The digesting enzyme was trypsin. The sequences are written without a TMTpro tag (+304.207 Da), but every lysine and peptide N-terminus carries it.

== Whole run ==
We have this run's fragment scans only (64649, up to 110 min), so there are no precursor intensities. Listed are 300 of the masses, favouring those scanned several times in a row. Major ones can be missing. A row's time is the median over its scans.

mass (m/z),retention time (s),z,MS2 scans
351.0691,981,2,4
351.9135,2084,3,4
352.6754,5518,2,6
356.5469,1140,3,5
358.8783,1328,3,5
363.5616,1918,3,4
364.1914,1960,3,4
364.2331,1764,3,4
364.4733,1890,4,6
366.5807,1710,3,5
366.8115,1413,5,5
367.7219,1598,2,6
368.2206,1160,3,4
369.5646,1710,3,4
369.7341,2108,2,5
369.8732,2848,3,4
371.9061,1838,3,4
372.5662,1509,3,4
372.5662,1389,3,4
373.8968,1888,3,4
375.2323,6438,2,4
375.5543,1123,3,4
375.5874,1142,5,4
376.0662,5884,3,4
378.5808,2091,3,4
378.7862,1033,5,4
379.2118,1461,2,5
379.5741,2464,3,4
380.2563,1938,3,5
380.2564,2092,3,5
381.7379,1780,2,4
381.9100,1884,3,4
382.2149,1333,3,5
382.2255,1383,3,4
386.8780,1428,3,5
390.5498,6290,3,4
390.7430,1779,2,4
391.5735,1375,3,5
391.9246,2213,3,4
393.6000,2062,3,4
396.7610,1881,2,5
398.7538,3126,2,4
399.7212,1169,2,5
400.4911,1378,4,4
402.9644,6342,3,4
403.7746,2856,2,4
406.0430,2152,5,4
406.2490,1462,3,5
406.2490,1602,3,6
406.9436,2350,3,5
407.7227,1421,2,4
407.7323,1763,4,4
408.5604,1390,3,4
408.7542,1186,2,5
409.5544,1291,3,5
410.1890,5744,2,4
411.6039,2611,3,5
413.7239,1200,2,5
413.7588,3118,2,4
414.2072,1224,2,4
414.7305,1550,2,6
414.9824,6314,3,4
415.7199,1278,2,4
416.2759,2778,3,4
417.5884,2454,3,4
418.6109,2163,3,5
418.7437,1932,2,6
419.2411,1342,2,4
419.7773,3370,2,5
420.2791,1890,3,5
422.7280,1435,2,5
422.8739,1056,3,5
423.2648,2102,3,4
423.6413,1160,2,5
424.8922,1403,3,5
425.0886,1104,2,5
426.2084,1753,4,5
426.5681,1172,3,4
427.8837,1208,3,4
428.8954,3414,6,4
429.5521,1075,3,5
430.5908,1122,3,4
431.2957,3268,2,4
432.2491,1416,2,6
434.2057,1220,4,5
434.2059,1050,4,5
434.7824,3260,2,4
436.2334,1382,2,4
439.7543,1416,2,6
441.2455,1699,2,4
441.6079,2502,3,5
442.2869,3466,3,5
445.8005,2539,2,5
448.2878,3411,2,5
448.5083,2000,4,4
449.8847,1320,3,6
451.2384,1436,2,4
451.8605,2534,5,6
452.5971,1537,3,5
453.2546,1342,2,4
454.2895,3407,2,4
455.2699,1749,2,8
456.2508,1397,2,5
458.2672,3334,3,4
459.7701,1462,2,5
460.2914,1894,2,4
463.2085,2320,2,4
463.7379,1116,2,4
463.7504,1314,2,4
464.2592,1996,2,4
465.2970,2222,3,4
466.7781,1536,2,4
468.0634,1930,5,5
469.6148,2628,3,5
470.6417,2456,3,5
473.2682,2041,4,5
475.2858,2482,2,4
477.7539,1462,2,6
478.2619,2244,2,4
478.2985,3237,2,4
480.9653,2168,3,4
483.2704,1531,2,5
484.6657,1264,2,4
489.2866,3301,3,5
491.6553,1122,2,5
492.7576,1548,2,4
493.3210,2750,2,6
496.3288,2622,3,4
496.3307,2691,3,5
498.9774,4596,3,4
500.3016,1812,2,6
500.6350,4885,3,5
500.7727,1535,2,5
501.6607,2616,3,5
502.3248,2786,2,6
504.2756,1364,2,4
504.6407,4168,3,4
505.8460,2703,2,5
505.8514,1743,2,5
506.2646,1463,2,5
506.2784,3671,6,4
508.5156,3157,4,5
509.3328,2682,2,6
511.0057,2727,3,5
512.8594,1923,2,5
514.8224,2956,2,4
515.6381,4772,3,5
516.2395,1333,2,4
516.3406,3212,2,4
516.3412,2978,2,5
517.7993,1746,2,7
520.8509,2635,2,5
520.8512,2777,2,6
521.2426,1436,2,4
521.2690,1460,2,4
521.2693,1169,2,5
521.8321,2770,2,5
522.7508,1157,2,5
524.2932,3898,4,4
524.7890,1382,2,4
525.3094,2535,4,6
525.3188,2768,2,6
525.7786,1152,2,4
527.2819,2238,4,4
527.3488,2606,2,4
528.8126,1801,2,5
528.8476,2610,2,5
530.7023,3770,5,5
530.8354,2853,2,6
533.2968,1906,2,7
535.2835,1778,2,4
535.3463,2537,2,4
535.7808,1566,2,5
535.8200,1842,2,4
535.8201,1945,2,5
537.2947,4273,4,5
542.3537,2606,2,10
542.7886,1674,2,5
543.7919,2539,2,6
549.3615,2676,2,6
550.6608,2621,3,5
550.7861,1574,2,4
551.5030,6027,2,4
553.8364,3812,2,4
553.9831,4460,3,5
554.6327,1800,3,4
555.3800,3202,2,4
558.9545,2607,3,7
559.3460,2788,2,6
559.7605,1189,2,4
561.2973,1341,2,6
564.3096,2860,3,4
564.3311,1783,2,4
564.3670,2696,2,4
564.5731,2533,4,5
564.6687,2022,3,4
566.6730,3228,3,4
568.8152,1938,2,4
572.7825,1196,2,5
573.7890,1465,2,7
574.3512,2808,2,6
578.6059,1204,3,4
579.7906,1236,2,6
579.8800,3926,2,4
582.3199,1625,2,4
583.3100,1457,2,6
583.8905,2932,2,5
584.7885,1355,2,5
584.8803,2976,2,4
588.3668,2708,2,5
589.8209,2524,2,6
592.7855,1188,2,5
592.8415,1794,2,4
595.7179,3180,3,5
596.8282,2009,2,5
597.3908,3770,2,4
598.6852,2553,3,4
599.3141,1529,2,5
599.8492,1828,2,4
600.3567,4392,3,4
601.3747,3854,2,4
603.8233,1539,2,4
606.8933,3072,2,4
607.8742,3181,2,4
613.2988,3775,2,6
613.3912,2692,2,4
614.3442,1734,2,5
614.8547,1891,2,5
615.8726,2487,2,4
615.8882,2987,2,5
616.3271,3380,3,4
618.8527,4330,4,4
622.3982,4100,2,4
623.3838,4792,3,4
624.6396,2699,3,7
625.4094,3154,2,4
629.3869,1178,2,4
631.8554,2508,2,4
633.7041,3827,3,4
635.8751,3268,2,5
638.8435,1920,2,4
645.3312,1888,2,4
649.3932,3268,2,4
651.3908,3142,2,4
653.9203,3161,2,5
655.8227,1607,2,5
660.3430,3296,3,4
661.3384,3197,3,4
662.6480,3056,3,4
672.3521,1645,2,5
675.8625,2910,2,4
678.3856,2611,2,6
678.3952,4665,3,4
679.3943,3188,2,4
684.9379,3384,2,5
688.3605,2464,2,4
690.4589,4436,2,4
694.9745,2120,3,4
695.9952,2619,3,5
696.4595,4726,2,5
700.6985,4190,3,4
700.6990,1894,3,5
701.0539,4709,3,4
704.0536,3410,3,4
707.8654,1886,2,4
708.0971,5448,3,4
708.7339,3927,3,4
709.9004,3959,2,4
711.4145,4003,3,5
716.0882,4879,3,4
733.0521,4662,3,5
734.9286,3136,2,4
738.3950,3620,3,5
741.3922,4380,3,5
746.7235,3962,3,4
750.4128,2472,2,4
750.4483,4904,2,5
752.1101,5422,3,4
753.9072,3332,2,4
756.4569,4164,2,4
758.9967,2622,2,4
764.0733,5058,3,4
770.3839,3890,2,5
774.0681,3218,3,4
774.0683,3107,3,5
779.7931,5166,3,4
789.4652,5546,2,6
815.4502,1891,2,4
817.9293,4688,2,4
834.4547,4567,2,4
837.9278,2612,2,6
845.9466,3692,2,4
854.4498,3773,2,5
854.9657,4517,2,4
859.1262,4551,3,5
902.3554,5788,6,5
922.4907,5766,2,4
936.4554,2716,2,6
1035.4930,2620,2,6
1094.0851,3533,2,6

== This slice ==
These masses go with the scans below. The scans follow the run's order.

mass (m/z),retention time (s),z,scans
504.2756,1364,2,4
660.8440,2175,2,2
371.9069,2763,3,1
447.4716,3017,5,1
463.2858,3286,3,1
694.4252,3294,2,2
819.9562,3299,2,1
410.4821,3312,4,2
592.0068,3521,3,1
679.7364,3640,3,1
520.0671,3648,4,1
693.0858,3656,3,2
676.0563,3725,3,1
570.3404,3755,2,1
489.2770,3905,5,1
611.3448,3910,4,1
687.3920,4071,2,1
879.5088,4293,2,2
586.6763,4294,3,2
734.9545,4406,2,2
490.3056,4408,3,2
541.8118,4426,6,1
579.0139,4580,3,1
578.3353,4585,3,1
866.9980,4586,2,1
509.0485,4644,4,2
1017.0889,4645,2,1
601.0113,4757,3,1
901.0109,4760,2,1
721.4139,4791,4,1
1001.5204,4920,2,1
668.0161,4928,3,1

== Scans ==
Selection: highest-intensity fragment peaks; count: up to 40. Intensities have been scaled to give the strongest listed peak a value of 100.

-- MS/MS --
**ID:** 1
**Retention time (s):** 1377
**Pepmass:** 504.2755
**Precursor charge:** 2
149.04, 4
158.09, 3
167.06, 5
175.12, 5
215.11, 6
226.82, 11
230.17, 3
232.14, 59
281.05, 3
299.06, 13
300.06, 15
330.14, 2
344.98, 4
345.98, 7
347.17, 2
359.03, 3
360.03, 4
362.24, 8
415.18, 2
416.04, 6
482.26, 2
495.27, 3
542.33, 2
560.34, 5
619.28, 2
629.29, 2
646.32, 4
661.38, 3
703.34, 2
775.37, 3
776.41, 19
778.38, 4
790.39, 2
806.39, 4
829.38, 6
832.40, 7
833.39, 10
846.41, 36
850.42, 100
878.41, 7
Peptide candidates:
  GPTTDGR (prob. 99%)
Peak labels: 158.09 [y(1)-NH3+], 175.12 [y(1)+], 215.11 [y(2)-NH3+], 232.14 [y(2)+], 330.14 [y(3)-NH3+], 347.17 [y(3)+], 362.24 [b(1)+], 415.18 [internal PTTD], 495.27 [p-H2O++], 542.33 [b(3)-H2O+], 560.34 [b(3)+], 629.29 [y(6)-NH3+], 646.32 [y(6)+], 661.38 [b(4)+], 776.41 [b(5)+]

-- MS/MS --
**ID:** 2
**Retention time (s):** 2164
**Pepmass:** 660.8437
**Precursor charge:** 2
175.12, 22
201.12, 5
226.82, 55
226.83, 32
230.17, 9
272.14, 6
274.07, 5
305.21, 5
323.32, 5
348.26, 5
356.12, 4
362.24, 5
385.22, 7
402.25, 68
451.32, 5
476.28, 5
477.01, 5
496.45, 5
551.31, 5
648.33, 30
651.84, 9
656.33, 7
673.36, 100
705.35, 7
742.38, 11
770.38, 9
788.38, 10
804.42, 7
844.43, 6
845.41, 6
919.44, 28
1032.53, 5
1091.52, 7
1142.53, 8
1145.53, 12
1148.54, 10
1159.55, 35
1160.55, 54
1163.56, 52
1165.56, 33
Peptide candidates:
  GNGN[Deamidated]GVDLNR (prob. 99%)
Peak labels: 175.12 [y(1)+], 272.14 [y(2)-NH3+], 305.21 [whole tag], 362.24 [b(1)+], 385.22 [y(3)-NH3+], 402.25 [y(3)+], 476.28 [b(2)+], 648.33 [b(4)+], 651.84 [p-H2O++], 656.33 [y(6)-NH3+], 673.36 [y(6)+], 705.35 [b(5)+], 770.38 [y(7)-H2O+], 788.38 [y(7)+], 804.42 [b(6)+], 845.41 [y(8)+], 919.44 [b(7)+], 1032.53 [b(8)+]

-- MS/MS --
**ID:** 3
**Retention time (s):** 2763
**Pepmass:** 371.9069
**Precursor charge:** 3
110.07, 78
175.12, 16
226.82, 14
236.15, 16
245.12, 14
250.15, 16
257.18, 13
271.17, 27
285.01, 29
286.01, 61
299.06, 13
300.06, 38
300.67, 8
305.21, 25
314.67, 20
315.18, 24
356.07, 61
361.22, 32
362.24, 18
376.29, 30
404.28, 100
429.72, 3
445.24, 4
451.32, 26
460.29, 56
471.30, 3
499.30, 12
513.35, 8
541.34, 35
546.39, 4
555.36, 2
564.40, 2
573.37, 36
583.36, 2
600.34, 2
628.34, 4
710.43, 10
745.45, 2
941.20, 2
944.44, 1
Peptide candidates:
  VHLVVSR (prob. 99%)
Peak labels: 110.07 [imm. H], 175.12 [y(1)+], 245.12 [y(2)-NH3+], 271.17 [b(2)++], 305.21 [whole tag], 361.22 [y(3)+], 376.29 [a(1)+], 404.28 [b(1)+], 460.29 [y(4)+], 513.35 [a(2)+], 541.34 [b(2)+], 555.36 [y(5)-H2O+], 573.37 [y(5)+], 710.43 [y(6)+]

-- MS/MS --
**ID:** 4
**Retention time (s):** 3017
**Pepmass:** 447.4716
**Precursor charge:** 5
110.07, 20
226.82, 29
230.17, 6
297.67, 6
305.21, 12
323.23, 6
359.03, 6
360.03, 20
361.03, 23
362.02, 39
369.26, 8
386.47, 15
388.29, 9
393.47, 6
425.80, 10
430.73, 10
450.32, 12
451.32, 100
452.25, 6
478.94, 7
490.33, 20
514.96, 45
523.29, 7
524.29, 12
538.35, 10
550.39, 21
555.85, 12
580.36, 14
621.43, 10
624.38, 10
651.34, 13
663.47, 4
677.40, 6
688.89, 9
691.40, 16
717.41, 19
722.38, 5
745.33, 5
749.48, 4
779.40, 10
Peptide candidates:
  KLEMHQ[Deamidated]GHLVK (prob. 99%)
Peak labels: 110.07 [imm. H], 305.21 [whole tag], 369.26 [b(1)++], 425.80 [b(2)++], 451.32 [y(1)+], 490.33 [b(3)++], 524.29 [b(8)+++], 550.39 [y(2)+], 555.85 [b(4)++], 624.38 [b(5)++], 663.47 [y(3)+], 688.89 [b(6)++], 717.41 [b(7)++]

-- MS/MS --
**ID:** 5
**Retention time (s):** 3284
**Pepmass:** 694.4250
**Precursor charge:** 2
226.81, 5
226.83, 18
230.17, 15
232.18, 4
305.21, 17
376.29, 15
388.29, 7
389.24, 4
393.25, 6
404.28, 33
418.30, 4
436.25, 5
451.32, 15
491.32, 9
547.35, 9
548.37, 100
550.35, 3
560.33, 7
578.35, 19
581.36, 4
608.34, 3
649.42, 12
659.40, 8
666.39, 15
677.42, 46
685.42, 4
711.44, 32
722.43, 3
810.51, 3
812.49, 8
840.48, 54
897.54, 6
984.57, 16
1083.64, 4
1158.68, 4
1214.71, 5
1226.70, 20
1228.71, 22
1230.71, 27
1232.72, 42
Peptide candidates:
  VSSVYPK (prob. 99%)
Peak labels: 305.21 [whole tag], 376.29 [a(1)+], 404.28 [b(1)+], 451.32 [y(1)+], 491.32 [b(2)+], 548.37 [y(2)+], 550.35 [a(3)+], 560.33 [b(3)-H2O+], 578.35 [b(3)+], 649.42 [a(4)+], 659.40 [b(4)-H2O+], 677.42 [b(4)+], 685.42 [p-H2O++], 711.44 [y(3)+], 810.51 [y(4)+], 812.49 [a(5)+], 840.48 [b(5)+], 897.54 [y(5)+], 984.57 [y(6)+]

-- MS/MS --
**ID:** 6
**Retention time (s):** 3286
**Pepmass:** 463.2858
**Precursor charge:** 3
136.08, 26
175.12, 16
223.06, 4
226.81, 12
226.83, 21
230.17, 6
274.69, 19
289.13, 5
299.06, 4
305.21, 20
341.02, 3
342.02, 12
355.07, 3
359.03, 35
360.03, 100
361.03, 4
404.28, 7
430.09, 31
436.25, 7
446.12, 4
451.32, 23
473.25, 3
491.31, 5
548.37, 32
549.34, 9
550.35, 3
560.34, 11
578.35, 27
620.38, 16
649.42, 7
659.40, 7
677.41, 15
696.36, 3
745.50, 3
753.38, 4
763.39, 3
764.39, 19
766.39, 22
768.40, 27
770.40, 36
The same neutral mass as scan 5, in a different charge state and at about the same time. Recurring here: scan 5's b(1)+, b(2)+, b(3)+, b(4)+, y(1)+ and y(2)+.
Peptide candidates:
  VSSVYPK (prob. 99%)
Peak labels: 136.08 [imm. Y], 274.69 [y(2)++], 305.21 [whole tag], 404.28 [b(1)+], 451.32 [y(1)+], 491.31 [b(2)+], 548.37 [y(2)+], 550.35 [a(3)+], 560.34 [b(3)-H2O+], 578.35 [b(3)+], 649.42 [a(4)+], 659.40 [b(4)-H2O+], 677.41 [b(4)+]

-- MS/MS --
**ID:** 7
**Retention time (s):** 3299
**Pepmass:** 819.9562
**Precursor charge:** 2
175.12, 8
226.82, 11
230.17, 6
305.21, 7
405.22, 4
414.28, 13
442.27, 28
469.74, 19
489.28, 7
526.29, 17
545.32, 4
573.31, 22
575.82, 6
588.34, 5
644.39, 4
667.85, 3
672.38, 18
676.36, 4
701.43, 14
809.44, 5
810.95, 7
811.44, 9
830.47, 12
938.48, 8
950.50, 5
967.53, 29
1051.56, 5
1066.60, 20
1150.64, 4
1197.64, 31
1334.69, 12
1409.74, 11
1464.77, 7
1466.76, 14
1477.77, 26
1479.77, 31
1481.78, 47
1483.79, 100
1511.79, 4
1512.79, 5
Peptide candidates:
  HMVHELVSNLR (prob. 99%)
Peak labels: 175.12 [y(1)+], 305.21 [whole tag], 414.28 [a(1)+], 442.27 [b(1)+], 469.74 [b(5)++], 489.28 [y(4)+], 526.29 [b(6)++], 545.32 [a(2)+], 573.31 [b(2)+], 575.82 [b(7)++], 588.34 [y(5)+], 644.39 [a(3)+], 667.85 [b(9)-NH3++], 672.38 [b(3)+], 676.36 [b(9)++], 701.43 [y(6)+], 809.44 [b(4)+], 810.95 [p-H2O++], 811.44 [p-NH3++], 830.47 [y(7)+], 938.48 [b(5)+], 950.50 [y(8)-NH3+], 967.53 [y(8)+], 1051.56 [b(6)+], 1066.60 [y(9)+], 1150.64 [b(7)+], 1197.64 [y(10)+]

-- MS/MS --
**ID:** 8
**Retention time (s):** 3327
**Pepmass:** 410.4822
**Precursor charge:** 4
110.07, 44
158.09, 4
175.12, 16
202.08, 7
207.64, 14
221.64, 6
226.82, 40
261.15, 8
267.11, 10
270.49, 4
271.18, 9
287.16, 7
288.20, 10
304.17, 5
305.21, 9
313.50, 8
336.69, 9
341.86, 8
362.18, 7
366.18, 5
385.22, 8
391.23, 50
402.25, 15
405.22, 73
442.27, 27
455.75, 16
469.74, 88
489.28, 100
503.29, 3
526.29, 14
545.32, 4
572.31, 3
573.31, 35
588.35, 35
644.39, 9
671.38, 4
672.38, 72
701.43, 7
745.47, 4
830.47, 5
The same neutral mass as scan 7, in a different charge state and at about the same time. The peaks in common include that scan's b(3)+, b(5)++, b(6)++, y(1)+, y(4)+, y(5)+, y(6)+ and y(7)+.
Peptide candidates:
  HMVHELVSNLR (prob. 99%)
Peak labels: 110.07 [imm. H], 158.09 [y(1)-NH3+], 175.12 [y(1)+], 202.08 [internal SN], 221.64 [b(1)++], 267.11 [internal HE], 270.49 [b(4)+++], 271.18 [y(2)-NH3+], 287.16 [b(2)++], 288.20 [y(2)+], 305.21 [whole tag], 313.50 [b(5)+++], 336.69 [b(3)++], 366.18 [internal VHE], 385.22 [y(3)-NH3+], 402.25 [y(3)+], 405.22 [b(4)++], 442.27 [b(1)+], 469.74 [b(5)++], 489.28 [y(4)+], 526.29 [b(6)++], 545.32 [a(2)+], 573.31 [b(2)+], 588.35 [y(5)+], 644.39 [a(3)+], 672.38 [b(3)+], 701.43 [y(6)+], 830.47 [y(7)+]

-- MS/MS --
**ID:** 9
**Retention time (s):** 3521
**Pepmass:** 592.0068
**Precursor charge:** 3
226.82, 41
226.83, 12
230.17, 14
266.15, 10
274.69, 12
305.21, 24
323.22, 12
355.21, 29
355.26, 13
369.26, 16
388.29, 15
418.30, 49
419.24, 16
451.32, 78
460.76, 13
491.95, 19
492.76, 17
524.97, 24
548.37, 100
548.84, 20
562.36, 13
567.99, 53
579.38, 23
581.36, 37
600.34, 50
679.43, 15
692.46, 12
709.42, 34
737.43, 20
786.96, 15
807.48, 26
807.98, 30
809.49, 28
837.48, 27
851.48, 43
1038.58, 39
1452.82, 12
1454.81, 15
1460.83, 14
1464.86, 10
Peptide candidates:
  IYQQM[Oxidation]LEPK (prob. 99%)
Peak labels: 274.69 [y(2)++], 305.21 [whole tag], 418.30 [b(1)+], 451.32 [y(1)+], 460.76 [y(5)-NH3++], 548.37 [y(2)+], 581.36 [b(2)+], 709.42 [b(3)+], 809.49 [a(4)+], 837.48 [b(4)+]

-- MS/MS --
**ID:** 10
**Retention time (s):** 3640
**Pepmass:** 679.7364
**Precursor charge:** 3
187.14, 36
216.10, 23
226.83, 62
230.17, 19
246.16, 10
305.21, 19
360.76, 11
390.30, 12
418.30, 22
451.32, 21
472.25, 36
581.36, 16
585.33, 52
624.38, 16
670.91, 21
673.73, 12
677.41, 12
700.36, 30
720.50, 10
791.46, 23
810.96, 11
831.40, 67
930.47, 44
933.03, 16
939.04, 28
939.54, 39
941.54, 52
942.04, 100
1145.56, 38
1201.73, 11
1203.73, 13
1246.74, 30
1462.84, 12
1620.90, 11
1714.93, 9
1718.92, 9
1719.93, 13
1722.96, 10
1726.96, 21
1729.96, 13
Peptide candidates:
  ISATNPGGLSDKLR (prob. 90%)
Peak labels: 305.21 [whole tag], 360.76 [y(3)++], 390.30 [a(1)+], 418.30 [b(1)+], 673.73 [p-H2O+++], 677.41 [b(4)+], 720.50 [y(3)+], 791.46 [b(5)+], 1246.74 [y(9)+]

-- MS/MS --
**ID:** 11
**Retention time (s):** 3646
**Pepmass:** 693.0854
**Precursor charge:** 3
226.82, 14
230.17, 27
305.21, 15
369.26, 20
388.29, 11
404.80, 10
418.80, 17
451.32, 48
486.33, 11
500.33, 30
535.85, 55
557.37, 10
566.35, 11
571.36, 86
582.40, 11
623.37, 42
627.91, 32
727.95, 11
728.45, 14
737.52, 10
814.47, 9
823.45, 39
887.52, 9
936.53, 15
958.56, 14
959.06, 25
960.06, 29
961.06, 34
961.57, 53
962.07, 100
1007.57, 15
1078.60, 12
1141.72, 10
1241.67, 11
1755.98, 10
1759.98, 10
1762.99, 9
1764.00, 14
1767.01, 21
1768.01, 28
Peptide candidates:
  KVYAAIEAGDK (prob. 99%)
Peak labels: 305.21 [whole tag], 369.26 [b(1)++], 418.80 [b(2)++], 451.32 [y(1)+], 500.33 [b(3)++], 535.85 [b(4)++], 566.35 [y(2)+], 571.36 [b(5)++], 623.37 [y(3)+], 627.91 [b(6)++], 727.95 [b(8)++], 728.45 [b(8)++ 13C], 737.52 [b(1)+], 823.45 [y(5)+], 936.53 [y(6)+], 1007.57 [y(7)+], 1078.60 [y(8)+], 1141.72 [b(5)+], 1241.67 [y(9)+]

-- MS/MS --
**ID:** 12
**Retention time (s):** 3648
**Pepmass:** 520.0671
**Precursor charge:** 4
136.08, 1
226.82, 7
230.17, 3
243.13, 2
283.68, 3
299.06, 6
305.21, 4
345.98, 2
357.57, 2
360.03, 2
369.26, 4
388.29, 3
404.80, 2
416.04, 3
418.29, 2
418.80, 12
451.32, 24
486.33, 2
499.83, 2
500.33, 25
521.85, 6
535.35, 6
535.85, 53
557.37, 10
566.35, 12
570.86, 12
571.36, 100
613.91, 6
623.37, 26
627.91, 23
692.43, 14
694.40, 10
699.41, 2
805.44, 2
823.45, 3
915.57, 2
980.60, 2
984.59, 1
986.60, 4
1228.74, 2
Same neutral mass as scan 11, in a different charge state and at about the same time. Shared peaks include that scan's b(3)++, b(4)++, b(5)++, b(6)++, y(1)+, y(2)+, y(3)+ and y(5)+.
Peptide candidates:
  KVYAAIEAGDK (prob. 99%)
Peak labels: 136.08 [imm. Y], 243.13 [internal IE], 283.68 [y(2)++], 305.21 [whole tag], 369.26 [b(1)++], 418.80 [b(2)++], 451.32 [y(1)+], 500.33 [b(3)++], 535.85 [b(4)++], 566.35 [y(2)+], 571.36 [b(5)++], 623.37 [y(3)+], 627.91 [b(6)++], 692.43 [b(7)++], 694.40 [y(4)+], 805.44 [y(5)-H2O+], 823.45 [y(5)+]

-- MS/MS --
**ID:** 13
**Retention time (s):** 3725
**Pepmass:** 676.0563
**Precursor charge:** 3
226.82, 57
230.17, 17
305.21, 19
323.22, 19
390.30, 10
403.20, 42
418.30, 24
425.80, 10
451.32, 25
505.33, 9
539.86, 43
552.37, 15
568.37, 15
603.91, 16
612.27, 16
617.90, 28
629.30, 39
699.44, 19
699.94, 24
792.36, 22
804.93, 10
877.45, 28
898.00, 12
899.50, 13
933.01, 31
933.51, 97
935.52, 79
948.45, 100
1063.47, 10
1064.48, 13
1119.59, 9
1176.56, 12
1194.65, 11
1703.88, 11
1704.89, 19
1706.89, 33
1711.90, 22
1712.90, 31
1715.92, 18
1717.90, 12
Peptide candidates:
  LKLDGVYPEGGNR (prob. 99%)
Peak labels: 305.21 [whole tag], 390.30 [a(1)+], 403.20 [y(4)+], 418.30 [b(1)+], 425.80 [b(2)++], 539.86 [b(4)++], 568.37 [b(5)++], 612.27 [y(6)-NH3+], 617.90 [b(6)++], 629.30 [y(6)+], 699.44 [b(7)++], 699.94 [b(7)++ 13C], 792.36 [y(7)+], 804.93 [y(12)++], 948.45 [y(9)+], 1063.47 [y(10)+], 1176.56 [y(11)+]

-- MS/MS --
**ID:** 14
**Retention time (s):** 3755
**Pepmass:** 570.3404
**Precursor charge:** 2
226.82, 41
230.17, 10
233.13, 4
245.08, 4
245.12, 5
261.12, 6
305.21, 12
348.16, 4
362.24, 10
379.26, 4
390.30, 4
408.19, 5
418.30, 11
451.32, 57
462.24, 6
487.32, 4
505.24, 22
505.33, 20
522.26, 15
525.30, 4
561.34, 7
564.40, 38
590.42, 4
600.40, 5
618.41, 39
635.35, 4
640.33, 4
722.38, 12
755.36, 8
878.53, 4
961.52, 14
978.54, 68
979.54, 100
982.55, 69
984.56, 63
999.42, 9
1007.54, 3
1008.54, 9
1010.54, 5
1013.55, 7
Peptide candidates:
  LSLPYSR (prob. 70%)
Peak labels: 245.12 [y(2)-NH3+], 305.21 [whole tag], 348.16 [internal PYS], 390.30 [a(1)+], 408.19 [y(3)-NH3+], 418.30 [b(1)+], 487.32 [b(2)-H2O+], 505.24 [y(4)-NH3+], 505.33 [b(2)+], 522.26 [y(4)+], 561.34 [p-H2O++], 590.42 [a(3)+], 600.40 [b(3)-H2O+], 618.41 [b(3)+], 635.35 [y(5)+], 722.38 [y(6)+], 878.53 [b(5)+]

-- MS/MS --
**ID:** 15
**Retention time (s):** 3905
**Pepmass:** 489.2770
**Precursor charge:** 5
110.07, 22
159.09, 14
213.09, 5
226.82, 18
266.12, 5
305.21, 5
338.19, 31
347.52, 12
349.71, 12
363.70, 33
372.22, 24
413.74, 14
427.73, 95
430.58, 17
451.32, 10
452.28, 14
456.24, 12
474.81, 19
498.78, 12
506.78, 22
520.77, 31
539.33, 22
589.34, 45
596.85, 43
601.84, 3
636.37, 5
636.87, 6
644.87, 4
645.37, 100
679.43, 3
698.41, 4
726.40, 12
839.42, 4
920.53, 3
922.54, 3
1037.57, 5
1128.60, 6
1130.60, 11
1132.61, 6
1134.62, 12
Peptide candidates:
  FHHQWLPDELRVEK (prob. 99%)
Peak labels: 110.07 [imm. H], 159.09 [imm. W], 213.09 [internal PD], 266.12 [internal HQ], 305.21 [whole tag], 347.52 [b(5)+++], 363.70 [b(3)++], 427.73 [b(4)++], 430.58 [y(8)+++], 451.32 [y(1)+], 452.28 [b(1)+], 474.81 [y(5)++], 520.77 [b(5)++], 539.33 [y(6)++], 589.34 [b(2)+], 596.85 [y(7)++], 636.37 [y(8)-H2O++], 636.87 [y(8)-NH3++], 645.37 [y(8)++], 679.43 [y(3)+], 698.41 [a(3)+], 726.40 [b(3)+]

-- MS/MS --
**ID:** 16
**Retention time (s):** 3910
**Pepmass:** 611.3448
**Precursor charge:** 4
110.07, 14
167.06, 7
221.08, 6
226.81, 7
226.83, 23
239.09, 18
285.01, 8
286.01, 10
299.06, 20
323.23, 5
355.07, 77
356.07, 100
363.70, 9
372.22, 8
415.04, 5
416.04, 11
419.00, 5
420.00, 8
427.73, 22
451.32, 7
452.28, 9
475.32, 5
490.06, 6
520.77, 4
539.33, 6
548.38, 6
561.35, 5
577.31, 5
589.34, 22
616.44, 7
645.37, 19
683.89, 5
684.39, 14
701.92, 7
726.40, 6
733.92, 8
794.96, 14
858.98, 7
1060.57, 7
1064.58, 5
Same neutral mass as scan 15, in a different charge state and at about the same time. The peaks in common include scan 15's b(2)+, b(3)+, b(3)++, b(4)++, b(5)++, y(1)+, y(6)++ and y(8)++.
Peptide candidates:
  FHHQWLPDELRVEK (prob. 99%)
Peak labels: 110.07 [imm. H], 363.70 [b(3)++], 427.73 [b(4)++], 451.32 [y(1)+], 452.28 [b(1)+], 520.77 [b(5)++], 539.33 [y(6)++], 561.35 [a(2)+], 577.31 [b(6)++], 589.34 [b(2)+], 645.37 [y(8)++], 701.92 [y(9)++], 726.40 [b(3)+], 794.96 [y(10)++], 858.98 [y(11)++]

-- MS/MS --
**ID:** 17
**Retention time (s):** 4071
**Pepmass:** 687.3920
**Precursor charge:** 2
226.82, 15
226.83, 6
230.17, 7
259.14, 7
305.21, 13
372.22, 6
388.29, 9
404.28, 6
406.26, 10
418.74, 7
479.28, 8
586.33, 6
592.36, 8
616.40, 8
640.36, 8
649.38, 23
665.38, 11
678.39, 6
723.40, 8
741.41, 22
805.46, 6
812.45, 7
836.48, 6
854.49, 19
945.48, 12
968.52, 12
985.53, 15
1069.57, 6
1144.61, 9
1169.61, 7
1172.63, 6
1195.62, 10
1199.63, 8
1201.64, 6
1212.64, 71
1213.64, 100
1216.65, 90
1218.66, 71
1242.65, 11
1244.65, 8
Peptide candidates:
  TYATIMLTR (prob. 99%)
Peak labels: 259.14 [y(2)-NH3+], 305.21 [whole tag], 372.22 [y(3)-NH3+], 406.26 [b(1)+], 640.36 [b(3)+], 678.39 [p-H2O++], 723.40 [b(4)-H2O+], 741.41 [b(4)+], 805.46 [y(7)+], 836.48 [b(5)-H2O+], 854.49 [b(5)+], 968.52 [y(8)+], 985.53 [b(6)+]

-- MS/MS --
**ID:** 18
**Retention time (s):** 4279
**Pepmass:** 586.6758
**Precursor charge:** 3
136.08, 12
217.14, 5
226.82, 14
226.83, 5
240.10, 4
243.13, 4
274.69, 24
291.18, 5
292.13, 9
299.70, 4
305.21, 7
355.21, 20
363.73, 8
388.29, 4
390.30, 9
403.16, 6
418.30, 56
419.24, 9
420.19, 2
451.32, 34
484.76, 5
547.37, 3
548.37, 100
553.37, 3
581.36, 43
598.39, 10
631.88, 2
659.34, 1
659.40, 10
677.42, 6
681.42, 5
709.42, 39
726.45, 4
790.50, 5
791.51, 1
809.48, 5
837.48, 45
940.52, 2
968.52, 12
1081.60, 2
Compared with scan 9, this peptide measures about 15.99 Da lighter. Shared peaks include scan 9's b(1)+, b(2)+, b(3)+, b(4)+, y(1)+, y(2)+ and y(2)++.
Peptide candidates:
  IYQQMLEPK (prob. 99%)
Peak labels: 136.08 [imm. Y], 243.13 [internal LE], 274.69 [y(2)++], 292.13 [internal YQ], 305.21 [whole tag], 390.30 [a(1)+], 418.30 [b(1)+], 420.19 [internal YQQ], 451.32 [y(1)+], 548.37 [y(2)+], 553.37 [a(2)+], 581.36 [b(2)+], 659.40 [y(3)-H2O+], 677.42 [y(3)+], 681.42 [a(3)+], 709.42 [b(3)+], 790.50 [y(4)+], 809.48 [a(4)+], 837.48 [b(4)+], 940.52 [a(5)+], 968.52 [b(5)+], 1081.60 [b(6)+]

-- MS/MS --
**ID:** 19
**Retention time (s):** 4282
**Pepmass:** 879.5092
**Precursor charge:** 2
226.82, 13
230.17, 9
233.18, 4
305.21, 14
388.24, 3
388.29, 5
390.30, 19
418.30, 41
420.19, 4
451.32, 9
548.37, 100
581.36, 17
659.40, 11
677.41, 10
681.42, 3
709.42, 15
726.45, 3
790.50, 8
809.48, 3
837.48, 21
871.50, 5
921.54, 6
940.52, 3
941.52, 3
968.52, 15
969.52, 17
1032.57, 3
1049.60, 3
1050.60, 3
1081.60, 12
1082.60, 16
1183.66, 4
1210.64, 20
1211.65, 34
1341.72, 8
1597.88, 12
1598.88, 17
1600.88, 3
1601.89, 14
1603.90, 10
Same neutral mass as scan 18, at another charge and at about the same time. Recurring here: that scan's b(3)+, b(4)+, b(5)+, b(6)+, y(1)+, y(2)+, y(3)+ and y(4)+.
Peptide candidates:
  IYQQMLEPK (prob. 99%)
Peak labels: 305.21 [whole tag], 390.30 [a(1)+], 418.30 [b(1)+], 420.19 [internal YQQ], 451.32 [y(1)+], 548.37 [y(2)+], 581.36 [b(2)+], 659.40 [y(3)-H2O+], 677.41 [y(3)+], 681.42 [a(3)+], 709.42 [b(3)+], 790.50 [y(4)+], 809.48 [a(4)+], 837.48 [b(4)+], 921.54 [y(5)+], 940.52 [a(5)+], 941.52 [a(5)+ 13C], 968.52 [b(5)+], 969.52 [b(5)+ 13C], 1032.57 [y(6)-NH3+], 1049.60 [y(6)+], 1050.60 [y(6)+ 13C], 1081.60 [b(6)+], 1210.64 [b(7)+]

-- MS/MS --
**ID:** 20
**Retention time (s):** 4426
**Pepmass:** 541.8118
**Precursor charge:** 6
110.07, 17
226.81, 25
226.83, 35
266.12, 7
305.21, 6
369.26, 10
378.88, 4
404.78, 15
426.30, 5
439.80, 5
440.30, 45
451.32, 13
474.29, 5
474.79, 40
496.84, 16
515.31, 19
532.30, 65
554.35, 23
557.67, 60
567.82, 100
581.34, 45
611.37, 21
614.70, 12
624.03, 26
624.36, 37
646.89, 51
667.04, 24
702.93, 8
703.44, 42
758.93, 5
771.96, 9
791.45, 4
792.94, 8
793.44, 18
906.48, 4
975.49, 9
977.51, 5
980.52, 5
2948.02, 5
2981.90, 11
Peptide candidates:
  KAAIDNAIHQAQELAN[Deamidated]GFHRK (prob. 98%)
Peak labels: 110.07 [imm. H], 266.12 [internal HQ], 305.21 [whole tag], 369.26 [b(1)++], 378.88 [y(7)+++], 404.78 [b(2)++], 440.30 [b(3)++], 451.32 [y(1)+], 474.79 [y(5)++], 496.84 [b(4)++], 532.30 [y(6)++], 554.35 [b(5)++], 557.67 [b(10)+++], 567.82 [y(7)++], 581.34 [b(11)+++], 611.37 [b(6)++], 624.03 [b(12)+++], 624.36 [y(8)++], 646.89 [b(7)++], 667.04 [b(13)+++], 703.44 [b(8)++], 771.96 [b(9)++]

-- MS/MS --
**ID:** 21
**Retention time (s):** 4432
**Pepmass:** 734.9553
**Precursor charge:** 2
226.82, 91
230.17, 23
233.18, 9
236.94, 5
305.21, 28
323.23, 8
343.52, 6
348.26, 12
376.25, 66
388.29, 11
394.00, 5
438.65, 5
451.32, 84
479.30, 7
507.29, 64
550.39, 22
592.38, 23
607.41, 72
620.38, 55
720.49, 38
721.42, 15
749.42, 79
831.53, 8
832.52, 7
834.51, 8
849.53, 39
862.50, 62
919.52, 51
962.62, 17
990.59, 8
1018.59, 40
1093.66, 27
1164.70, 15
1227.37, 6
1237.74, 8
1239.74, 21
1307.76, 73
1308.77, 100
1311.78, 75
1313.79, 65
Peptide candidates:
  AMIELGVK (prob. 99%)
Peak labels: 305.21 [whole tag], 348.26 [a(1)+], 376.25 [b(1)+], 451.32 [y(1)+], 479.30 [a(2)+], 507.29 [b(2)+], 550.39 [y(2)+], 592.38 [a(3)+], 607.41 [y(3)+], 620.38 [b(3)+], 720.49 [y(4)+], 721.42 [a(4)+], 749.42 [b(4)+], 831.53 [y(5)-H2O+], 849.53 [y(5)+], 862.50 [b(5)+], 919.52 [b(6)+], 962.62 [y(6)+], 990.59 [a(7)+], 1018.59 [b(7)+], 1093.66 [y(7)+]

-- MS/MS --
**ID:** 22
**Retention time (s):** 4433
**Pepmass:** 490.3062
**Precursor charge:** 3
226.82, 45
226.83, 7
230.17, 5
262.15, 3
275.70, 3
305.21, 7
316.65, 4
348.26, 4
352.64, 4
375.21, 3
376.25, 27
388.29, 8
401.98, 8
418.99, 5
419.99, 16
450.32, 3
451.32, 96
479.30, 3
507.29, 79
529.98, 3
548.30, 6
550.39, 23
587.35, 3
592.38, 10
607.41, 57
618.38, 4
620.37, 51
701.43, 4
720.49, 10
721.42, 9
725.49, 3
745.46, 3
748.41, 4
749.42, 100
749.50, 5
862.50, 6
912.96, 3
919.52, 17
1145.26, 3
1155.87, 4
The same neutral mass as scan 21, at another charge and at about the same time. The peaks in common include scan 21's b(3)+, b(4)+, b(5)+, b(6)+, y(1)+, y(2)+, y(3)+ and y(4)+.
Peptide candidates:
  AMIELGVK (prob. 99%)
Peak labels: 275.70 [y(2)++], 305.21 [whole tag], 348.26 [a(1)+], 376.25 [b(1)+], 451.32 [y(1)+], 479.30 [a(2)+], 507.29 [b(2)+], 550.39 [y(2)+], 592.38 [a(3)+], 607.41 [y(3)+], 620.37 [b(3)+], 720.49 [y(4)+], 721.42 [a(4)+], 749.42 [b(4)+], 862.50 [b(5)+], 919.52 [b(6)+]

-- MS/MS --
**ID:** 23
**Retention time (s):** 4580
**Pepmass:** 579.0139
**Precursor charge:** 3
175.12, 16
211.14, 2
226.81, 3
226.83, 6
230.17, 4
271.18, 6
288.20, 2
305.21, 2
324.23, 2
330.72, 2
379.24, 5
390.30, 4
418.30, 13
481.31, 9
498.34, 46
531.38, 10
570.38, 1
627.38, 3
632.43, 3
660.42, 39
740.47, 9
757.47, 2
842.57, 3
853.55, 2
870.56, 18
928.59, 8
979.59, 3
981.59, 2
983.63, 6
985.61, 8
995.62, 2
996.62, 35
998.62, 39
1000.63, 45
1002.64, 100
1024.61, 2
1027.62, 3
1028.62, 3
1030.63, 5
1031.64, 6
Peptide candidates: none found

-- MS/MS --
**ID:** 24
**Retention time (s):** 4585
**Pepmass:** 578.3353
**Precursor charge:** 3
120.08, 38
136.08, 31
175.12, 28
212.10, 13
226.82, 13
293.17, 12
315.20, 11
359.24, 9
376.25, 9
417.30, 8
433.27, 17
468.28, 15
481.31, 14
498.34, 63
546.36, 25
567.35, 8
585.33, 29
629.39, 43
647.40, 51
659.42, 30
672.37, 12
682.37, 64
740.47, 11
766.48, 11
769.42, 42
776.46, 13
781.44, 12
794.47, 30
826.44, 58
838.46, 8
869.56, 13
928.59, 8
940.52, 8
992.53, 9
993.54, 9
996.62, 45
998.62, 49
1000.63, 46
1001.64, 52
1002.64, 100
Peptide candidates:
  AGLTFIGPSPEAIR (prob. 99%)
Peak labels: 120.08 [imm. F], 175.12 [y(1)+], 293.17 [y(5)++], 359.24 [y(3)+], 376.25 [b(1)+], 433.27 [b(2)+], 546.36 [b(3)+], 585.33 [y(5)+], 629.39 [b(4)-H2O+], 647.40 [b(4)+], 672.37 [y(6)+], 766.48 [a(5)+], 769.42 [y(7)+], 776.46 [b(5)-H2O+], 794.47 [b(5)+], 826.44 [y(8)+]

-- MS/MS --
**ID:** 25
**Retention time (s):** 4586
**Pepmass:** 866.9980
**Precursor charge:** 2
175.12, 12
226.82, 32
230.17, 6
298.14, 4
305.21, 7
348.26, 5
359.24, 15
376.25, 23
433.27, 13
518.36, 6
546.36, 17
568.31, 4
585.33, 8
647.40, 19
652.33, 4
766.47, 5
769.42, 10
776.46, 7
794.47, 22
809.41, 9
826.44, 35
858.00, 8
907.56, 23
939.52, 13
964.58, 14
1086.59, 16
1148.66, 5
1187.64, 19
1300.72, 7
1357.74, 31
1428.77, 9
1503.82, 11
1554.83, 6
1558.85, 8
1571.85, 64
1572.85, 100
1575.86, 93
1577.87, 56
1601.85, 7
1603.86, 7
The same neutral mass as scan 24, at another charge and at about the same time. Recurring here: scan 24's b(3)+, b(4)+, b(5)+, y(1)+, y(3)+, y(5)+, y(7)+ and y(8)+.
Peptide candidates:
  AGLTFIGPSPEAIR (prob. 99%)
Peak labels: 175.12 [y(1)+], 298.14 [internal PEA], 305.21 [whole tag], 348.26 [a(1)+], 359.24 [y(3)+], 376.25 [b(1)+], 433.27 [b(2)+], 518.36 [a(3)+], 546.36 [b(3)+], 568.31 [y(5)-NH3+], 585.33 [y(5)+], 647.40 [b(4)+], 766.47 [a(5)+], 769.42 [y(7)+], 776.46 [b(5)-H2O+], 794.47 [b(5)+], 809.41 [y(8)-NH3+], 826.44 [y(8)+], 858.00 [p-H2O++], 907.56 [b(6)+], 939.52 [y(9)+], 964.58 [b(7)+], 1086.59 [y(10)+], 1148.66 [b(9)+], 1187.64 [y(11)+], 1300.72 [y(12)+], 1357.74 [y(13)+]

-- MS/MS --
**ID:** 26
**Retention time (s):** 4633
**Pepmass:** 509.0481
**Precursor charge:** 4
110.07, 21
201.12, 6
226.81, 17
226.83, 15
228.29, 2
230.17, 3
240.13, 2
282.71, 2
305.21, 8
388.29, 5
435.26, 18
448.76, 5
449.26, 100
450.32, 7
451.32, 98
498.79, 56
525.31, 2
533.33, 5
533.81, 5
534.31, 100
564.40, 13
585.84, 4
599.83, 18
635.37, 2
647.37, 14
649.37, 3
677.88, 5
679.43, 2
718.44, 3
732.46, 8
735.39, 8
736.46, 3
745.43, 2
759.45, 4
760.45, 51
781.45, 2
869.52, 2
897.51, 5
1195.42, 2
Peptide candidates:
  LDNLHVAMVGDLK (prob. 99%)
Peak labels: 110.07 [imm. H], 282.71 [y(2)++], 305.21 [whole tag], 449.26 [b(5)++], 451.32 [y(1)+], 498.79 [b(6)++], 525.31 [b(7)-H2O++], 533.33 [b(2)+], 534.31 [b(7)++], 564.40 [y(2)+], 599.83 [b(8)++], 647.37 [b(3)+], 649.37 [b(9)++], 677.88 [b(10)++], 679.43 [y(3)+], 718.44 [y(4)-H2O+], 732.46 [a(4)+], 735.39 [b(11)++], 736.46 [y(4)+], 760.45 [b(4)+], 869.52 [a(5)+], 897.51 [b(5)+]

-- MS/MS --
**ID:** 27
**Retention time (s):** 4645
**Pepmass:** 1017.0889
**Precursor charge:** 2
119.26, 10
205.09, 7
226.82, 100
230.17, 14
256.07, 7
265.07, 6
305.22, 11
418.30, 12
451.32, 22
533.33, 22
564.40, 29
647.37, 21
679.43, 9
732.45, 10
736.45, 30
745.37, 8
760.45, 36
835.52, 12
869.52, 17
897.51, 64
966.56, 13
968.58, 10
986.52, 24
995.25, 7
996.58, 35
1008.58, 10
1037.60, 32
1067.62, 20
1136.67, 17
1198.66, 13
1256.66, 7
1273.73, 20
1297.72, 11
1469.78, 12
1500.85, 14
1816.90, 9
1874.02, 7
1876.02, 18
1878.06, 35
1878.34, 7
Same neutral mass as scan 26, at another charge and at about the same time. Shared peaks include scan 26's b(2)+, b(3)+, b(4)+, b(5)+, y(1)+, y(2)+, y(3)+ and y(4)+.
Peptide candidates:
  LDNLHVAMVGDLK (prob. 99%)
Peak labels: 305.22 [whole tag], 418.30 [b(1)+], 451.32 [y(1)+], 533.33 [b(2)+], 564.40 [y(2)+], 647.37 [b(3)+], 679.43 [y(3)+], 732.45 [a(4)+], 736.45 [y(4)+], 760.45 [b(4)+], 835.52 [y(5)+], 869.52 [a(5)+], 897.51 [b(5)+], 966.56 [y(6)+], 968.58 [a(6)+], 996.58 [b(6)+], 1008.58 [p-NH3++], 1037.60 [y(7)+], 1067.62 [b(7)+], 1136.67 [y(8)+], 1198.66 [b(8)+], 1273.73 [y(9)+], 1297.72 [b(9)+], 1469.78 [b(11)+], 1500.85 [y(11)+]

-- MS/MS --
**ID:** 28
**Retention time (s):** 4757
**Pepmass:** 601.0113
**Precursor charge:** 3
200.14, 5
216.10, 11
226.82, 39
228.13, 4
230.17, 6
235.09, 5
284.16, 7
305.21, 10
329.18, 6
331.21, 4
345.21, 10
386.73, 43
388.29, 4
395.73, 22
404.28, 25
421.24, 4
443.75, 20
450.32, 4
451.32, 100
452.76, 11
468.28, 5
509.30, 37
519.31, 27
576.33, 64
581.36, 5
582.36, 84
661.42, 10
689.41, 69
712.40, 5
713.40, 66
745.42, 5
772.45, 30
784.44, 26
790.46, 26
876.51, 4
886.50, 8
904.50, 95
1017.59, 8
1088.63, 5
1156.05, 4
Peptide candidates:
  VN[Deamidated]GITNLAMMK (prob. 99%)
Peak labels: 200.14 [internal NL-CO], 216.10 [internal TN], 228.13 [internal NL], 305.21 [whole tag], 329.18 [internal ITN], 404.28 [b(1)+], 451.32 [y(1)+], 519.31 [b(2)+], 576.33 [b(3)+], 582.36 [y(2)+], 661.42 [a(4)+], 689.41 [b(4)+], 713.40 [y(3)+], 772.45 [b(5)-H2O+], 784.44 [y(4)+], 790.46 [b(5)+], 876.51 [a(6)+], 886.50 [b(6)-H2O+], 904.50 [b(6)+], 1017.59 [b(7)+], 1088.63 [b(8)+]

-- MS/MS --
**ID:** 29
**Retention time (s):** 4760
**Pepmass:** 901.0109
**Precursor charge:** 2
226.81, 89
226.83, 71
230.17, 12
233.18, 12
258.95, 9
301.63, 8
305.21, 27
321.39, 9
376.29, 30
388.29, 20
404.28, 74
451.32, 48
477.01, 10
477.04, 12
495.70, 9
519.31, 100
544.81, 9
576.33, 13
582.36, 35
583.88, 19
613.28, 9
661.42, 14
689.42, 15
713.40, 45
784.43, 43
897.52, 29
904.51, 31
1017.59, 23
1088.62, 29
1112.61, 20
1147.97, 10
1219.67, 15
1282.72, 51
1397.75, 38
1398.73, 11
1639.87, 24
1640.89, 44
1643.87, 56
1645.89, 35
Same neutral mass as scan 28, in a different charge state and at about the same time. The peaks in common include scan 28's b(4)+, b(6)+, b(7)+, b(8)+, y(1)+, y(2)+, y(3)+ and y(4)+.
Peptide candidates:
  VN[Deamidated]GITNLAMMK (prob. 99%)
Peak labels: 305.21 [whole tag], 376.29 [a(1)+], 404.28 [b(1)+], 451.32 [y(1)+], 519.31 [b(2)+], 576.33 [b(3)+], 582.36 [y(2)+], 661.42 [a(4)+], 689.42 [b(4)+], 713.40 [y(3)+], 784.43 [y(4)+], 897.52 [y(5)+], 904.51 [b(6)+], 1017.59 [b(7)+], 1088.62 [b(8)+], 1112.61 [y(7)+], 1219.67 [b(9)+], 1282.72 [y(9)+], 1397.75 [y(10)+]

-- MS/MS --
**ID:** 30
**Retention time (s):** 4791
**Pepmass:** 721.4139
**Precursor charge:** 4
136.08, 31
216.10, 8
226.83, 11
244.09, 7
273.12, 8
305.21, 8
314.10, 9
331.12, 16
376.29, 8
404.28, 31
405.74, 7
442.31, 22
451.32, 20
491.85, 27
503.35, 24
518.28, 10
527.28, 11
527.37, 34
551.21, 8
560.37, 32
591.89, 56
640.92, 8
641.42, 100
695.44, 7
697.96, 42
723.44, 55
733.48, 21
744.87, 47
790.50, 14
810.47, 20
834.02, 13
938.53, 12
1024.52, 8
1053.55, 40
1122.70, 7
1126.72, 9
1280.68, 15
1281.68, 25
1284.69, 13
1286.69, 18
Peptide candidates:
  VVGYSQDYSNAIVEAVKK (prob. 99%)
Peak labels: 136.08 [imm. Y], 216.10 [internal SQ], 244.09 [internal QD], 273.12 [internal SNA], 305.21 [whole tag], 331.12 [internal SQD], 376.29 [a(1)+], 404.28 [b(1)+], 442.31 [y(2)++], 451.32 [y(1)+], 491.85 [y(3)++], 503.35 [b(2)+], 527.37 [y(4)++], 560.37 [b(3)+], 591.89 [y(5)++], 641.42 [y(6)++], 695.44 [a(4)+], 697.96 [y(7)++], 723.44 [b(4)+], 733.48 [y(8)++], 790.50 [y(9)++], 810.47 [b(5)+], 834.02 [y(10)++], 938.53 [b(6)+], 1053.55 [b(7)+]

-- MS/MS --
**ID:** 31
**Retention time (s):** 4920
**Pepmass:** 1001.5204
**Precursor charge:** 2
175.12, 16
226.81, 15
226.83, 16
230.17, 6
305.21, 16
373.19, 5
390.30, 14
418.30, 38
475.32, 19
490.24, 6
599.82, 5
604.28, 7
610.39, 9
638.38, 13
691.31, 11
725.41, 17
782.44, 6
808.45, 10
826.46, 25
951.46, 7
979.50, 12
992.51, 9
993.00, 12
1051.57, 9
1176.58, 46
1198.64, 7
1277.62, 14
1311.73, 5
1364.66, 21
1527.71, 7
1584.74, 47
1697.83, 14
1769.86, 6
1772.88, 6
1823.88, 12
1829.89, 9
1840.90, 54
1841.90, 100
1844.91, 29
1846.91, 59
Peptide candidates:
  LGYSTPQFISNWER (prob. 99%)
Peak labels: 175.12 [y(1)+], 305.21 [whole tag], 373.19 [internal PQF], 390.30 [a(1)+], 418.30 [b(1)+], 475.32 [b(2)+], 490.24 [y(3)+], 604.28 [y(4)+], 610.39 [a(3)+], 638.38 [b(3)+], 691.31 [y(5)+], 725.41 [b(4)+], 808.45 [b(5)-H2O+], 826.46 [b(5)+], 951.46 [y(7)+], 992.51 [p-H2O++], 993.00 [p-NH3++], 1051.57 [b(7)+], 1176.58 [y(9)+], 1198.64 [b(8)+], 1277.62 [y(10)+], 1311.73 [b(9)+], 1364.66 [y(11)+], 1527.71 [y(12)+], 1584.74 [y(13)+]

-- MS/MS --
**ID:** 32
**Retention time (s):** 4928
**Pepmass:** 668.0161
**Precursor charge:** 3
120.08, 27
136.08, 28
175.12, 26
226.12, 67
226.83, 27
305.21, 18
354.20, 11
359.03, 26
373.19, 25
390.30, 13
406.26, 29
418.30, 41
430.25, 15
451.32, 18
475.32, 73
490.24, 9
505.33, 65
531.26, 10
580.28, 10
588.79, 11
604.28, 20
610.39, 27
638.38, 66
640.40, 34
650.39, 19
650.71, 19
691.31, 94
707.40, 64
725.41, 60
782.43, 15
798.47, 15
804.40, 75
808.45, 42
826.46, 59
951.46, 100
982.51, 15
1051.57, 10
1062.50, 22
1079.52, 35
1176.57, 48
Same neutral mass as scan 31, at another charge and at about the same time. Shared peaks include that scan's b(5)+, b(7)+, y(1)+, y(3)+, y(4)+, y(5)+, y(7)+ and y(9)+.
Peptide candidates:
  LGYSTPQFISNWER (prob. 99%)
Peak labels: 120.08 [imm. F], 136.08 [imm. Y], 175.12 [y(1)+], 226.12 [internal PQ], 305.21 [whole tag], 373.19 [internal PQF], 390.30 [a(1)+], 418.30 [b(1)+], 475.32 [b(2)+], 490.24 [y(3)+], 531.26 [y(8)-H2O++], 580.28 [y(9)-NH3++], 588.79 [y(9)++], 604.28 [y(4)+], 610.39 [a(3)+], 638.38 [b(3)+], 691.31 [y(5)+], 707.40 [b(4)-H2O+], 725.41 [b(4)+], 798.47 [a(5)+], 804.40 [y(6)+], 808.45 [b(5)-H2O+], 826.46 [b(5)+], 951.46 [y(7)+], 1051.57 [b(7)+], 1062.50 [y(8)-NH3+], 1079.52 [y(8)+], 1176.57 [y(9)+]

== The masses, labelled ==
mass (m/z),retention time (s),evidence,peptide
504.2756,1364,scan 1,GPTTDGR
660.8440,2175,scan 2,GNGN[Deamidated]GVDLNR
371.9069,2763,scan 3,VHLVVSR
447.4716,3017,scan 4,KLEMHQ[Deamidated]GHLVK
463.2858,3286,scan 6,VSSVYPK
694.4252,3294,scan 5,VSSVYPK
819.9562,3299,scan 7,HMVHELVSNLR
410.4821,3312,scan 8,HMVHELVSNLR
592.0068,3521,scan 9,IYQQM[Oxidation]LEPK
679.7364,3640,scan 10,ISATNPGGLSDKLR
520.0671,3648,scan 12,KVYAAIEAGDK
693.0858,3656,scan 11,KVYAAIEAGDK
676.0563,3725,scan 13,LKLDGVYPEGGNR
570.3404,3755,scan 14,LSLPYSR (uncertain)
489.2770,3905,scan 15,FHHQWLPDELRVEK
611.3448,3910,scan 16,FHHQWLPDELRVEK
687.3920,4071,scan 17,TYATIMLTR
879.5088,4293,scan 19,IYQQMLEPK
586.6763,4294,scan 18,IYQQMLEPK
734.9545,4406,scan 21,AMIELGVK
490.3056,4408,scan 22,AMIELGVK
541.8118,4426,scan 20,KAAIDNAIHQAQELAN[Deamidated]GFHRK
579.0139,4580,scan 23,unknown
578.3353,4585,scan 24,AGLTFIGPSPEAIR
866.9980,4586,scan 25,AGLTFIGPSPEAIR
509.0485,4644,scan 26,LDNLHVAMVGDLK
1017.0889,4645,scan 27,LDNLHVAMVGDLK
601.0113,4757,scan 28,VN[Deamidated]GITNLAMMK
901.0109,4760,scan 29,VN[Deamidated]GITNLAMMK
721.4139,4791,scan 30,VVGYSQDYSNAIVEAVKK
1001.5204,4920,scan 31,LGYSTPQFISNWER
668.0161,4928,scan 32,LGYSTPQFISNWER